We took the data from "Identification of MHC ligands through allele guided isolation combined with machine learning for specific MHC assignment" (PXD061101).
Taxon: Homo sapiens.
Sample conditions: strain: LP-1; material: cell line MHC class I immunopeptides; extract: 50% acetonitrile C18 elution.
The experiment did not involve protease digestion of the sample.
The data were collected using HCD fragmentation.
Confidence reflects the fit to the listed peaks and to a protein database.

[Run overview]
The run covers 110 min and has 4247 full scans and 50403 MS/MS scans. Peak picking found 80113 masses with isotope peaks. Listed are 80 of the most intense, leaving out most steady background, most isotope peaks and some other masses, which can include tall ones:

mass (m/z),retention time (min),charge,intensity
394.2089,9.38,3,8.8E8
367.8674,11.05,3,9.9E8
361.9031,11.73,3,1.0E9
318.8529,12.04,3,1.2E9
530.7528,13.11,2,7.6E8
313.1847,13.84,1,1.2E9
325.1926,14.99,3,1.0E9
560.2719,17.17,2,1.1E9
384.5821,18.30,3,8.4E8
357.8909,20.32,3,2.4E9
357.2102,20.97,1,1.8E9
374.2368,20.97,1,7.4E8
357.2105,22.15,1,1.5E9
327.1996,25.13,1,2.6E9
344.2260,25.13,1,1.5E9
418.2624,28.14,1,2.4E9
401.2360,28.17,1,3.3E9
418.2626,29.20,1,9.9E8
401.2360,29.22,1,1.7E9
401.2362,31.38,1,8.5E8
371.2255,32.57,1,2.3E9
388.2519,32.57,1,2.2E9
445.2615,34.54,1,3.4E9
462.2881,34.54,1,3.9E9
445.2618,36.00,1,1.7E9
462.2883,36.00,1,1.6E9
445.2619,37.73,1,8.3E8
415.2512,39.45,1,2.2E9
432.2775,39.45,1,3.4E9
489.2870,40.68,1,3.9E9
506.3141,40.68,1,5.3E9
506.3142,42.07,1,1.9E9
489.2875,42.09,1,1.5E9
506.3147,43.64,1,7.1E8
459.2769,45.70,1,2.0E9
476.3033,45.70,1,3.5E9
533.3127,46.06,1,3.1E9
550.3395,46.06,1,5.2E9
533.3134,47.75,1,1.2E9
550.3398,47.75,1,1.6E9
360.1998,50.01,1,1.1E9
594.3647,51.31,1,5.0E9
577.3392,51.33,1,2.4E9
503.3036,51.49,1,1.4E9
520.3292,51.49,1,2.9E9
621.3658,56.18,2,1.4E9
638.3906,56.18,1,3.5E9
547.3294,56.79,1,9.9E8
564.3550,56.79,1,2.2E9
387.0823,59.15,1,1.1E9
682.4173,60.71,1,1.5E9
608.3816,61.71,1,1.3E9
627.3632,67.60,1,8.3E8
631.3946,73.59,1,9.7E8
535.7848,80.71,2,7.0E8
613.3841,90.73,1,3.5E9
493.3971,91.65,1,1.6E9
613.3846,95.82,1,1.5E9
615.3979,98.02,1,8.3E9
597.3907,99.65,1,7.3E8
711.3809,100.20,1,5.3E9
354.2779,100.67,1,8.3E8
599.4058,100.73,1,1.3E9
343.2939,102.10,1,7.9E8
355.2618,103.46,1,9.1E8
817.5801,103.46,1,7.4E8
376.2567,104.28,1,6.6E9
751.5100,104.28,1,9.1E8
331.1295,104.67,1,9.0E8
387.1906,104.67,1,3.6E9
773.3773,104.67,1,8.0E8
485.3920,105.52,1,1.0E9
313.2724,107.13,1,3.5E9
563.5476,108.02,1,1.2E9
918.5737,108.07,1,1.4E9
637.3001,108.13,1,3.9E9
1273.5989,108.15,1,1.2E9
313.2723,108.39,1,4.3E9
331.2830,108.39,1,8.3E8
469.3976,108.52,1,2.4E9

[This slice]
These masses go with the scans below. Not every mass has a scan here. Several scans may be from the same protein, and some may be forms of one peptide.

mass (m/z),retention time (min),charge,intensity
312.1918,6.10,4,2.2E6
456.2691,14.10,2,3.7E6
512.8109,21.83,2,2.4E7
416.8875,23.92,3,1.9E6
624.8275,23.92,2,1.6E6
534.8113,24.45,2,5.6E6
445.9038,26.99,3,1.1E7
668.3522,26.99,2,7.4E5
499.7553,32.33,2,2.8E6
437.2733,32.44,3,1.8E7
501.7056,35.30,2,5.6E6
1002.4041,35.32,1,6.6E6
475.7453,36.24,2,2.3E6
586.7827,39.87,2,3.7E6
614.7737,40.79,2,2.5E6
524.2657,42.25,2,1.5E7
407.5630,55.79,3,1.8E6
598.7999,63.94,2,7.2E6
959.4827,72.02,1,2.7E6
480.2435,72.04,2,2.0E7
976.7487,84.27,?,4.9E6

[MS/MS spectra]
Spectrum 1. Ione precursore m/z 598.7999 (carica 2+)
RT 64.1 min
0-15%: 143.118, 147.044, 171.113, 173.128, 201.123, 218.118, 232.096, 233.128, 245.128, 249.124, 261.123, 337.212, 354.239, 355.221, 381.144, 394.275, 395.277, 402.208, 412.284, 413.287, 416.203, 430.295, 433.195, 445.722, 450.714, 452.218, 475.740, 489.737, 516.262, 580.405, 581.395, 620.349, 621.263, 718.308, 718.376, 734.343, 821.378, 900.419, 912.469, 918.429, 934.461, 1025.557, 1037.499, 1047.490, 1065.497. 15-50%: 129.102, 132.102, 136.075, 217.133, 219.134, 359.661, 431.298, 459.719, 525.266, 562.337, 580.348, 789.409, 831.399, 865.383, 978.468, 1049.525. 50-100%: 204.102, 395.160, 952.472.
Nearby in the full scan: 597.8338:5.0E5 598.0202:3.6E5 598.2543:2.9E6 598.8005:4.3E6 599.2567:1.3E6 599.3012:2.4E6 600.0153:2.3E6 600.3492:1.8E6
Ions assigned: 132.102 is y1; 136.075 is Y immonium; 201.123 is y2-H2O; 217.133 is a2; 219.134 is y2; 233.128 is int(PY-CO); 245.128 is b2; 261.123 is int(PY); 433.195 is b7 2+; 489.737 is b8 2+; 516.262 is y9-H2O 2+; 525.266 is y9 2+; 718.376 is y6; 789.409 is y7; 865.383 is b7; 934.461 is y8-H2O; 952.472 is y8; 978.468 is b8; 1037.499 is a9; 1047.490 is b9-H2O; 1049.525 is y9; 1065.497 is b9
ID: FPYARDDLSL
Certainty: very high, 99%

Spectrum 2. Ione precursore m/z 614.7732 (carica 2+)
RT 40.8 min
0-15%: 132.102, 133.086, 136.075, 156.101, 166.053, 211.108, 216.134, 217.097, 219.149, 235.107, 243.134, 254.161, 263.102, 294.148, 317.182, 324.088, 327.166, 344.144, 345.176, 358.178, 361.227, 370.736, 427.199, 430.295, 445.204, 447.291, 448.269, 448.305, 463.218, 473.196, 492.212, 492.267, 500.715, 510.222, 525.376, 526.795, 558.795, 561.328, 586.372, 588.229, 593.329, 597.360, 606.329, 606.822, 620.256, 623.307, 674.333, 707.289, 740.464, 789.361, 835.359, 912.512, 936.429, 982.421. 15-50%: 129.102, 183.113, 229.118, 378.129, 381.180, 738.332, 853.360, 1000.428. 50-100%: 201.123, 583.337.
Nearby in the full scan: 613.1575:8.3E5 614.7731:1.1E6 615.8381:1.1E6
Ions assigned: 166.053 is y1; 201.123 is a2; 211.108 is b2-H2O; 216.134 is int(SK); 229.118 is b2; 235.107 is int(FD-CO); 243.134 is int(LE); 263.102 is int(FD); 294.148 is y2; 317.182 is y3-CH4SO; 327.166 is int(ESK-H2O); 344.144 is int(DDL); 345.176 is int(ESK); 358.178 is b3-H2O; 378.129 is int(FDD); 381.180 is y3; 492.212 is y4-H2O; 500.715 is y8 2+; 510.222 is y4; 588.229 is b5-H2O; 623.307 is y5; 674.333 is y6-CH4SO; 738.332 is y6; 789.361 is y7-CH4SO; 853.360 is y7; 936.429 is y8-CH4SO; 982.421 is y8-H2O; 1000.428 is y8
ID: EVFDDLESKM[Oxidation]
Certainty: very high, 99%

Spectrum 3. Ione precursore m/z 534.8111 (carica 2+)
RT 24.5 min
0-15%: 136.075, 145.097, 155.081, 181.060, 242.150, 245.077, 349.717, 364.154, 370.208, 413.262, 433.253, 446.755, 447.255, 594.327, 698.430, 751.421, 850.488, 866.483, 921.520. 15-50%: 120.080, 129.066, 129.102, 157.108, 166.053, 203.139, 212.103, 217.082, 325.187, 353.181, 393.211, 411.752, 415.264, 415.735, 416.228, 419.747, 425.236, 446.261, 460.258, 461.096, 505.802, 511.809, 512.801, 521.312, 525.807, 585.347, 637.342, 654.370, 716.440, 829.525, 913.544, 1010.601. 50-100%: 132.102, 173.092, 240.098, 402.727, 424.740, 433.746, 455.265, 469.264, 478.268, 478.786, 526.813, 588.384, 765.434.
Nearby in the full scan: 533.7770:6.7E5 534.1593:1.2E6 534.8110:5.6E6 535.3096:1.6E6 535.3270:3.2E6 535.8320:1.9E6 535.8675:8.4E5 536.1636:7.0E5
Ions assigned: 132.102 is y1; 145.097 is int(TA-CO); 155.081 is int(TA-H2O); 173.092 is int(TA); 203.139 is y2; 212.103 is a2; 240.098 is b2; 242.150 is int(QL); 325.187 is a3; 349.717 is y6-H2O 2+; 353.181 is b3; 370.208 is int(QLQ); 413.262 is int(QRK); 415.264 is y7 2+; 424.740 is b7-H2O 2+; 425.236 is b7-NH3 2+; 433.746 is b7 2+; 460.258 is b8-H2O 2+; 469.264 is b8 2+; 525.807 is p-H2O 2+; 588.384 is y5; 637.342 is b5; 698.430 is y6-H2O; 716.440 is y6; 765.434 is b6; 829.525 is y7; 866.483 is b7
ID: [Gln->pyro-Glu]-QQLQRKTAL
Certainty: very high, 99%

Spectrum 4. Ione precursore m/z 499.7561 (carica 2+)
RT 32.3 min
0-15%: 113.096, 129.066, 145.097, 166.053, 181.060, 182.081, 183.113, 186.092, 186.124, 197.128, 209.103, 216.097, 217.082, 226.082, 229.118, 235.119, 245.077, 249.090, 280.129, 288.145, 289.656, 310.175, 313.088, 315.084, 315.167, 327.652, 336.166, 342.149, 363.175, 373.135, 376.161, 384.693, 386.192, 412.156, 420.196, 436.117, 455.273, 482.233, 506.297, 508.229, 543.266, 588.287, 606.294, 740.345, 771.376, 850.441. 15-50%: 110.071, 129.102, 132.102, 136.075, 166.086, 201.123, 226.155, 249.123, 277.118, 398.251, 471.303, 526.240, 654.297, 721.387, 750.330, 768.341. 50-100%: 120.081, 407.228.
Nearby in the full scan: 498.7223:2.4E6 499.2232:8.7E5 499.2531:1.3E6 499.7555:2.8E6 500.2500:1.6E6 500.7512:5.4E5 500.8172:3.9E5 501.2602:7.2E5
Ions assigned: 110.071 is H immonium; 132.102 is y1; 136.075 is Y immonium; 235.119 is b2; 288.145 is b3-H2O; 327.652 is b6 2+; 363.175 is b4; 376.161 is b7-NH3 2+; 508.229 is b5-H2O; 526.240 is b5; 654.297 is b6; 740.345 is a7; 750.330 is b7-H2O; 768.341 is b7
ID: HPAGYQNVL
Certainty: very high, 99%

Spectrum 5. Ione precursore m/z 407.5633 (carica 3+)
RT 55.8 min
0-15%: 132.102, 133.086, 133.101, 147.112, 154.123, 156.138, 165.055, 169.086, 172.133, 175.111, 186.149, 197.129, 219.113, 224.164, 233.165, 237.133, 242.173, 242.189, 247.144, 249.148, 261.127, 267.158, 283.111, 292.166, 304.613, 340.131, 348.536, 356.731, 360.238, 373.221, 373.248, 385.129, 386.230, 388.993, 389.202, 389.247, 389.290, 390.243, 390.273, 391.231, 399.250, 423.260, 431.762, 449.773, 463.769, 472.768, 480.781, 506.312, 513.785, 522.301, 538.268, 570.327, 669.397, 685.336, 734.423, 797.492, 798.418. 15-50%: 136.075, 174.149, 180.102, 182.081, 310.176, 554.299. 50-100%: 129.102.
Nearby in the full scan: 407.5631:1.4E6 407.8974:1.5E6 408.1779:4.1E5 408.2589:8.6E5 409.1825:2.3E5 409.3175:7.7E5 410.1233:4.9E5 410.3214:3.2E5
Ions assigned: 136.075 is Y immonium; 182.081 is y1; 197.129 is b2-CH4SO; 261.127 is b2; 292.166 is y2-H2O; 310.176 is y2; 386.230 is p-CH4SO 3+; 391.231 is int(YKV); 399.250 is y6 2+; 423.260 is y3; 480.781 is y7 2+; 522.301 is y8-CH4SO 2+; 538.268 is int(M[Oxidation]YKV); 554.299 is y8 2+; 570.327 is y4; 669.397 is y5; 734.423 is b6-CH4SO; 797.492 is y6; 798.418 is b6
ID: IM[Oxidation]YKVFLKY
Certainty: very high, 99%

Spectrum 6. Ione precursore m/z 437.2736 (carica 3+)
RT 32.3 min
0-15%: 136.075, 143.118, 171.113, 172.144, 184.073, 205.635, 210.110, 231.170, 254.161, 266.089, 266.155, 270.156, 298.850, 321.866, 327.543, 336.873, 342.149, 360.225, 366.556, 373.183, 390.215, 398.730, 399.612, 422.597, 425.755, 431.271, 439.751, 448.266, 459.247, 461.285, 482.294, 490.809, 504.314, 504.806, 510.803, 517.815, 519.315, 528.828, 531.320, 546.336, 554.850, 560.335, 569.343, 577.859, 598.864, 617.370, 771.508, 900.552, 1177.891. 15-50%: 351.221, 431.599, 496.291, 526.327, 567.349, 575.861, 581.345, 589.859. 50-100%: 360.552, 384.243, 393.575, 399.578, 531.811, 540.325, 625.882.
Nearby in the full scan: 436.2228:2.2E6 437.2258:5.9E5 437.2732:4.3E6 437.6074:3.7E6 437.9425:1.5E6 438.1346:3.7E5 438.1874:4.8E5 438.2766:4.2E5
Ions assigned: 205.635 is b3 2+; 231.170 is y2; 254.161 is b2; 270.156 is b4 2+; 390.215 is b6-NH3 2+; 398.730 is b6 2+; 431.271 is p-H2O 3+; 431.599 is p-NH3 3+; 439.751 is b7-NH3 2+; 448.266 is b7 2+; 496.291 is b8-NH3 2+; 504.806 is b8 2+; 528.828 is y9 2+; 531.320 is b9-H2O 2+; 531.811 is b9-NH3 2+; 540.325 is b9 2+; 581.345 is b10-NH3 2+; 589.859 is b10 2+; 771.508 is y7; 900.552 is y8
ID: RPRETRVIAVL
Certainty: very high, 99%

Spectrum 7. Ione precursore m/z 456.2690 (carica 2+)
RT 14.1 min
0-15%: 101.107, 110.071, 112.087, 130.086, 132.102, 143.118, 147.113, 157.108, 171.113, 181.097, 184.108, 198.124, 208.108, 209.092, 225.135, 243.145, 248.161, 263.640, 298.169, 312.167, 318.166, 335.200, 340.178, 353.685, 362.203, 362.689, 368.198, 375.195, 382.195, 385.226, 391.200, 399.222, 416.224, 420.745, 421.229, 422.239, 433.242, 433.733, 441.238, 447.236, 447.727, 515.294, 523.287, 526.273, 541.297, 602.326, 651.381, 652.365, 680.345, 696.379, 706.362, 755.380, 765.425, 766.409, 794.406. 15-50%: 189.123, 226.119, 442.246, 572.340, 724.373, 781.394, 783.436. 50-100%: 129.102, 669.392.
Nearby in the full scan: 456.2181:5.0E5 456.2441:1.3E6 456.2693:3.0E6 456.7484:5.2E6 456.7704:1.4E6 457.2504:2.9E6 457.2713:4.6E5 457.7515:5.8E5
Ions assigned: 101.107 is a1; 129.102 is y1-H2O; 130.086 is y1-NH3; 147.113 is y1; 225.135 is b2-H2O; 226.119 is b2-NH3; 243.145 is b2; 248.161 is y2; 335.200 is y6 2+; 362.203 is y3; 422.239 is int(NPPI); 523.287 is int(PPINT); 572.340 is y5; 651.381 is y6-H2O; 652.365 is y6-NH3; 669.392 is y6; 765.425 is b7; 766.409 is y7-NH3; 783.436 is y7
ID: KNPPINTK
Certainty: very high, 99%

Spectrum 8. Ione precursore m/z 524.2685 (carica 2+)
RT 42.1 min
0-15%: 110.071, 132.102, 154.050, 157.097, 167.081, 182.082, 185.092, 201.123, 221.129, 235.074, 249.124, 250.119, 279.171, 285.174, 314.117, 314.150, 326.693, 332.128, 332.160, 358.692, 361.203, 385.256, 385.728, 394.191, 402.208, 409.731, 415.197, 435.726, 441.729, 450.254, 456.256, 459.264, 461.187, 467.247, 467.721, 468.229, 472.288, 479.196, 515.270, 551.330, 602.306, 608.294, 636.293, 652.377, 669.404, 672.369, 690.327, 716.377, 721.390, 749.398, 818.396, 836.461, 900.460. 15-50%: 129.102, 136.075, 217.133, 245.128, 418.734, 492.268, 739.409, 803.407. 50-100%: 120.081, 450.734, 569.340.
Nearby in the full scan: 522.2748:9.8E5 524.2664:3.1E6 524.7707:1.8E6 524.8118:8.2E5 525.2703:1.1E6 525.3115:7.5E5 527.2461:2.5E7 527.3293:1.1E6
Ions assigned: 120.081 is F immonium; 132.102 is y1; 157.097 is int(PS-CO); 167.081 is int(PS-H2O); 185.092 is int(PS); 217.133 is a2; 235.074 is int(SM[Oxidation]); 245.128 is b2; 285.174 is y5 2+; 314.117 is int(PSM[Oxidation]-H2O); 314.150 is b3-H2O; 326.693 is y6-CH4SO 2+; 332.128 is int(PSM[Oxidation]); 332.160 is b3; 358.692 is y6 2+; 385.256 is y3; 402.208 is y7 2+; 415.197 is b4-CH4SO; 418.734 is y8-CH4SO 2+; 441.729 is y8-H2O 2+; 450.734 is y8 2+; 461.187 is b4-H2O; 472.288 is y4; 479.196 is b4; 492.268 is p-CH4SO 2+; 551.330 is y5-H2O; 569.340 is y5; 652.377 is y6-CH4SO; 716.377 is y6; 739.409 is y7-CH4SO; 803.407 is y7; 836.461 is y8-CH4SO; 900.460 is y8
ID: FPSM[Oxidation]PSPRL
Certainty: very high, 99%

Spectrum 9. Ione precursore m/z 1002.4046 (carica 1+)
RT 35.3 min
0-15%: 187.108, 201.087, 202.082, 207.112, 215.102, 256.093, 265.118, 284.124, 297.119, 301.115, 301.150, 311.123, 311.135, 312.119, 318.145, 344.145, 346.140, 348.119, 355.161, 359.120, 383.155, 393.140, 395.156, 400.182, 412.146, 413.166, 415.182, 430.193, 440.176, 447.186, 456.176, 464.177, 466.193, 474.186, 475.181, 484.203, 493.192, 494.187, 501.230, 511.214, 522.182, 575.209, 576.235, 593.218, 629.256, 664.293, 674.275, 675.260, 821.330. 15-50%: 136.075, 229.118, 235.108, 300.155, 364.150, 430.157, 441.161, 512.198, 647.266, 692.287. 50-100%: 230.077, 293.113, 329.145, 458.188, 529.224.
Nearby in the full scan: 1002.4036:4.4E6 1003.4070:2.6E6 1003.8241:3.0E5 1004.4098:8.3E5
Ions assigned: 136.075 is Y immonium; 187.108 is int(DV-CO); 201.087 is int(EA); 202.082 is a2; 207.112 is int(AY-CO); 215.102 is int(DV); 229.118 is int(VE); 230.077 is b2; 235.108 is int(AY); 293.113 is y2-H2O; 300.155 is int(VEA); 301.150 is a3; 311.123 is y2; 329.145 is b3; 344.145 is int(DVE); 346.140 is int(EAY-H2O); 364.150 is int(EAY); 415.182 is int(DVEA); 430.193 is a4; 440.176 is b4-H2O; 441.161 is b4-NH3; 456.176 is y3-H2O; 458.188 is b4; 474.186 is y3; 493.192 is int(EAYE); 501.230 is a5; 511.214 is b5-H2O; 512.198 is b5-NH3; 529.224 is b5; 664.293 is a6; 675.260 is b6-NH3; 692.287 is b6; 821.330 is b7
ID: NDVEAYEY
Certainty: very high, 99%

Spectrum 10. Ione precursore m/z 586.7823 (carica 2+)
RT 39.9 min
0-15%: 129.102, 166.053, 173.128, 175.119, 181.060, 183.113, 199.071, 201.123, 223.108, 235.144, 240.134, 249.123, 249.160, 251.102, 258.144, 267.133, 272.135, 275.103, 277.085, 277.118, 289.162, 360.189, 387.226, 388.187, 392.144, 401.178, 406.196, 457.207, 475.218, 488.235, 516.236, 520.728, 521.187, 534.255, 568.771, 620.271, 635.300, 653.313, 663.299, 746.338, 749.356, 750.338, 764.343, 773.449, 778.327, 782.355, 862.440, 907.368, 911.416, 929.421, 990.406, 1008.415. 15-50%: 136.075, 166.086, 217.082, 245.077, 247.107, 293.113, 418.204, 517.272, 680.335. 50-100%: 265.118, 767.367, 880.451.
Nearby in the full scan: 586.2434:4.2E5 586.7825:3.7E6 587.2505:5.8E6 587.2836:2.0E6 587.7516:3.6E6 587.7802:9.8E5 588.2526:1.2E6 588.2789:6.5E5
Ions assigned: 136.075 is Y immonium; 173.128 is int(LS-CO); 175.119 is y1; 183.113 is int(LS-H2O); 201.123 is int(LS); 223.108 is int(SY-CO); 251.102 is int(SY); 265.118 is a2; 272.135 is y2-NH3; 275.103 is b2-H2O; 289.162 is y2; 293.113 is b2; 388.187 is b3-H2O; 401.178 is y3-NH3; 406.196 is b3; 418.204 is y3; 475.218 is b4-H2O; 517.272 is y4; 680.335 is y5; 749.356 is y6-H2O; 750.338 is y6-NH3; 767.367 is y6; 862.440 is y7-H2O; 880.451 is y7
ID: EYLSYVENR
Certainty: very high, 99%

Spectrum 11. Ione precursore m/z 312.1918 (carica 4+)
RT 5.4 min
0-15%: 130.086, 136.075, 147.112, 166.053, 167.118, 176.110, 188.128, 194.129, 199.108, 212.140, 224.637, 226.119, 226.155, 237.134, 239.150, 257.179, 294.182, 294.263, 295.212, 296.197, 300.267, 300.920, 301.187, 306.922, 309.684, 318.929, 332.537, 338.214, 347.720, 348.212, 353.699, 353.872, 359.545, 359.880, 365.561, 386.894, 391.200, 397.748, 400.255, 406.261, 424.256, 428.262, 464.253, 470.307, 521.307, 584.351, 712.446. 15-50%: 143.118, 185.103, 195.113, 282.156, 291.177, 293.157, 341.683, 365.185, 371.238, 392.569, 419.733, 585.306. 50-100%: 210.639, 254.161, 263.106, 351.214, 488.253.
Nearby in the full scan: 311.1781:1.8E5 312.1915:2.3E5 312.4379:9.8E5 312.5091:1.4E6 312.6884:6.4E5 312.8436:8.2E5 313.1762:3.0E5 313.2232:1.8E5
Ions assigned: nothing assigned
ID: unknown

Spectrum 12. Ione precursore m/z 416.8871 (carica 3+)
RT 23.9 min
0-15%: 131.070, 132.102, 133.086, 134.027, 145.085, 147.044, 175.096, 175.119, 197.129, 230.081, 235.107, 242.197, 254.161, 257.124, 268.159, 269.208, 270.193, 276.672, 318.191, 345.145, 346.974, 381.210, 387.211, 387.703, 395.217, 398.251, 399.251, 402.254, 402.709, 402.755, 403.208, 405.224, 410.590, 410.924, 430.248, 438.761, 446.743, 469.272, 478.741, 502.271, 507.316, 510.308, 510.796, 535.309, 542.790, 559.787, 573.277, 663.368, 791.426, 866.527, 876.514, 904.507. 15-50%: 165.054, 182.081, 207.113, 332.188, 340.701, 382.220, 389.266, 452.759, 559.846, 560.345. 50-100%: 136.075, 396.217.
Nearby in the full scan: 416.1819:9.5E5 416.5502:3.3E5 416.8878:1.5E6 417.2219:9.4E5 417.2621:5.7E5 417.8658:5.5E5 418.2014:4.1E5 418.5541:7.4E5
Ions assigned: 136.075 is Y immonium; 182.081 is y1; 242.197 is a2; 257.124 is int(QQ); 268.159 is b4 2+; 270.193 is b2; 332.188 is b5 2+; 345.145 is y2; 387.211 is b6-H2O 2+; 387.703 is b6-NH3 2+; 396.217 is b6 2+; 398.251 is b3; 452.759 is b7 2+; 507.316 is a4; 535.309 is b4; 663.368 is b5; 791.426 is b6; 876.514 is a7; 904.507 is b7
ID: RLQHQQLYY
Certainty: very high, 99%

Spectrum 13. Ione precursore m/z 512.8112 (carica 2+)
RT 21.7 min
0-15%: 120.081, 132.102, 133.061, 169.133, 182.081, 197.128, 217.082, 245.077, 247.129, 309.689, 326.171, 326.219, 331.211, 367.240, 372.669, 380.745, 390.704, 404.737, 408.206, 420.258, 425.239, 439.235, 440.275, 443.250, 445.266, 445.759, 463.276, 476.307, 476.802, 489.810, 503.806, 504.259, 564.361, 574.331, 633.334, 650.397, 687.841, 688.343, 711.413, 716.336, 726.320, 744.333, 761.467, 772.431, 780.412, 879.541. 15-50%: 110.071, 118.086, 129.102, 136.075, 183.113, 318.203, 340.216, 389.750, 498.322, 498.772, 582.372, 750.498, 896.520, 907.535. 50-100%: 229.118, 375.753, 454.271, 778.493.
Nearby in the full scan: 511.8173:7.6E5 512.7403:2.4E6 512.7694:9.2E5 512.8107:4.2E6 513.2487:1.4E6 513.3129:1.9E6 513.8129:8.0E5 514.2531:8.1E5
Ions assigned: 118.086 is y1; 169.133 is int(PV-CO); 197.128 is int(PV); 229.118 is y2-H2O; 247.129 is y2; 326.171 is int(PVE); 331.211 is b6-H2O 2+; 340.216 is b6 2+; 380.745 is b7-H2O 2+; 389.750 is b7 2+; 425.239 is y4-H2O; 443.250 is y4; 445.266 is b8-H2O 2+; 445.759 is b8-NH3 2+; 454.271 is b8 2+; 503.806 is p-H2O 2+; 564.361 is b5-H2O; 582.372 is b5; 650.397 is int(PRVTPV); 750.498 is a7; 761.467 is b7-NH3; 778.493 is b7; 879.541 is a8; 896.520 is y8; 907.535 is b8
ID: KPRVTPVEV
Certainty: very high, 99%

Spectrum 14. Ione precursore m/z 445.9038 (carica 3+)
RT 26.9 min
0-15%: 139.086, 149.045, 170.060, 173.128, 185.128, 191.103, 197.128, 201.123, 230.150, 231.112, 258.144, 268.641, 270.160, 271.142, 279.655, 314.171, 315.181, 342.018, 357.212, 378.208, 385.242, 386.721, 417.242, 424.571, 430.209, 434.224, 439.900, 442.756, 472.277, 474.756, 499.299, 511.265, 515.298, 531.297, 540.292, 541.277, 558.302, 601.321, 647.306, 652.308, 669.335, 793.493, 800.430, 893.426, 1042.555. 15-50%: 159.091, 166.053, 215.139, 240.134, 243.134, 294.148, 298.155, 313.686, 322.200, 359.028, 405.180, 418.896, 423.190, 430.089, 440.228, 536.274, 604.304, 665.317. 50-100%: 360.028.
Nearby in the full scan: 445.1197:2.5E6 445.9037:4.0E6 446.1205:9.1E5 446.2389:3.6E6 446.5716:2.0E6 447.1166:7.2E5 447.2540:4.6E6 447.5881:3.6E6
Ions assigned: 159.091 is W immonium; 166.053 is y1; 230.150 is y2-CH4SO; 268.641 is y4 2+; 271.142 is b4-NH3 2+; 279.655 is b4 2+; 294.148 is y2; 298.155 is b2-NH3; 315.181 is b2; 357.212 is int(KDI); 405.180 is y3-H2O; 423.190 is y3; 424.571 is p-CH4SO 3+; 430.209 is int(WKD); 439.900 is p-H2O 3+; 440.228 is p-NH3 3+; 472.277 is y4-CH4SO; 511.265 is y8 2+; 536.274 is y4; 540.292 is b4-H2O; 541.277 is b4-NH3; 558.302 is b4; 601.321 is y5-CH4SO; 604.304 is y9 2+; 647.306 is y5-H2O; 665.317 is y5; 800.430 is b6; 893.426 is y7; 1042.555 is b8
ID: KWKDIELEKM[Oxidation]
Certainty: very high, 99%

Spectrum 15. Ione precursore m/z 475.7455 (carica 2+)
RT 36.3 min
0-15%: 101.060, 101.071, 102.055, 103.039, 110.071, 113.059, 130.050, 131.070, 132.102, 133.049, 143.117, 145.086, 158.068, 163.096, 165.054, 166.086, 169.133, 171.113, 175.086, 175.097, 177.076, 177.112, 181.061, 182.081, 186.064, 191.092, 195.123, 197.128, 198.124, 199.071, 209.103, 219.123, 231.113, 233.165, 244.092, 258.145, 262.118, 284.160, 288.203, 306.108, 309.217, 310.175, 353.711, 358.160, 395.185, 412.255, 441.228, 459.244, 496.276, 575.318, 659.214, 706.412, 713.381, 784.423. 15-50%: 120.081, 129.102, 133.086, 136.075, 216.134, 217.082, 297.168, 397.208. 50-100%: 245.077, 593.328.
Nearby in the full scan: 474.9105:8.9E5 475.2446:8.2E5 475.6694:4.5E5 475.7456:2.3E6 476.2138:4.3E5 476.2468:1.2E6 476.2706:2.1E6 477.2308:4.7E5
Ions assigned: 102.055 is a1; 120.081 is F immonium; 129.102 is y1-H2O; 217.082 is a2; 245.077 is b2; 297.168 is y5 2+; 353.711 is y6 2+; 358.160 is b3; 496.276 is y4; 575.318 is y5-H2O; 593.328 is y5; 706.412 is y6
ID: EDLPTTFK
Certainty: low, 55%

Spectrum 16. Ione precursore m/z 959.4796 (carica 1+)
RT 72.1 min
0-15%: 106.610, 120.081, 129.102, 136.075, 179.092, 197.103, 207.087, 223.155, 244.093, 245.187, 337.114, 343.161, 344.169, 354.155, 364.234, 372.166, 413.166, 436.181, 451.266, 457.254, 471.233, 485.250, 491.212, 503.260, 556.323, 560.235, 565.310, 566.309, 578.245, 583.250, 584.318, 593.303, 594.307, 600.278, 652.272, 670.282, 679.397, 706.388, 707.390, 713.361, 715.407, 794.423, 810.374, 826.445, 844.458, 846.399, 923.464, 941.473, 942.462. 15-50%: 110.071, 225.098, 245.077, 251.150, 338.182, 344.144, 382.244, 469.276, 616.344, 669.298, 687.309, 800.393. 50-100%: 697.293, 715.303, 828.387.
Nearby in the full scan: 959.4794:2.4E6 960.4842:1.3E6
Ions assigned: 110.071 is H immonium; 120.081 is F immonium; 197.103 is int(SH-CO); 207.087 is int(SH-H2O); 223.155 is int(HI-CO); 225.098 is int(SH); 245.077 is b2; 245.187 is y2; 251.150 is int(HI); 338.182 is int(SHI); 344.144 is b3; 354.155 is int(FSH-H2O); 364.234 is y3-H2O; 372.166 is int(FSH); 382.244 is y3; 451.266 is y4-H2O; 469.276 is y4; 471.233 is int(VFSH); 485.250 is int(FSHI); 491.212 is b4; 560.235 is b5-H2O; 578.245 is b5; 616.344 is y5; 687.309 is a6; 697.293 is b6-H2O; 715.303 is b6; 715.407 is y6; 800.393 is a7; 810.374 is b7-H2O; 826.445 is y7-H2O; 828.387 is b7; 844.458 is y7; 941.473 is p-H2O; 942.462 is p-NH3
ID: DEVFSHIL
Certainty: very high, 99%

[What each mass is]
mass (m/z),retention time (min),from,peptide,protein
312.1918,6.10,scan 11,unlabelled,-
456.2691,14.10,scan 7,KNPPINTK,ARPC5
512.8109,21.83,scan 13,KPRVTPVEV,PAF1
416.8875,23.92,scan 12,RLQHQQLYY,PKP4
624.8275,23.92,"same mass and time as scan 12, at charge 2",RLQHQQLYY,PKP4
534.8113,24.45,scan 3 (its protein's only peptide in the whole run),[Gln->pyro-Glu]-QQLQRKTAL,CPAP (rests on one peptide)
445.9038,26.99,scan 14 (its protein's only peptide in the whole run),KWKDIELEKM[Oxidation],ARFGAP1 (rests on one peptide)
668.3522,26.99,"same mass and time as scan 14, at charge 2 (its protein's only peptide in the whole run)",KWKDIELEKM[Oxidation],ARFGAP1 (rests on one peptide)
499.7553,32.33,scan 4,HPAGYQNVL,FAM118B
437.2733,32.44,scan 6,RPRETRVIAVL,CIITA
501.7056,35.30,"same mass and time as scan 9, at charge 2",NDVEAYEY,NUB1
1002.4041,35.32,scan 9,NDVEAYEY,NUB1
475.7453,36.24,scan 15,EDLPTTFK (uncertain),"DZIP3, if the peptide is right"
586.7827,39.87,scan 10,EYLSYVENR,NUB1
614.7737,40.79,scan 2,EVFDDLESKM[Oxidation],FAM118B
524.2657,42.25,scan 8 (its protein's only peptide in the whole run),FPSM[Oxidation]PSPRL,MXI1 (rests on one peptide)
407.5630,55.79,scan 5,IM[Oxidation]YKVFLKY,AP3D1
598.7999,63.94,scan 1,FPYARDDLSL,C15orf39
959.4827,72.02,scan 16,DEVFSHIL,CIITA
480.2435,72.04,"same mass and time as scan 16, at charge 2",DEVFSHIL,CIITA
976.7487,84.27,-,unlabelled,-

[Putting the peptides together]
- Scans 2 and 4: 2 peptides of Protein FAM118B (FAM118B, Q9BPY3). These scans cover residues 129-138 and 218-226 of its 351 residues.
- Scans 6 and 16: 2 peptides of MHC class II transactivator (CIITA, P33076). These scans cover residues 409-419 and 481-488 of its 1130 residues.
- Scans 9 and 10: 2 peptides of NEDD8 ultimate buster 1 (NUB1, Q9Y5A7). These scans cover residues 355-362 and 600-608 of its 615 residues.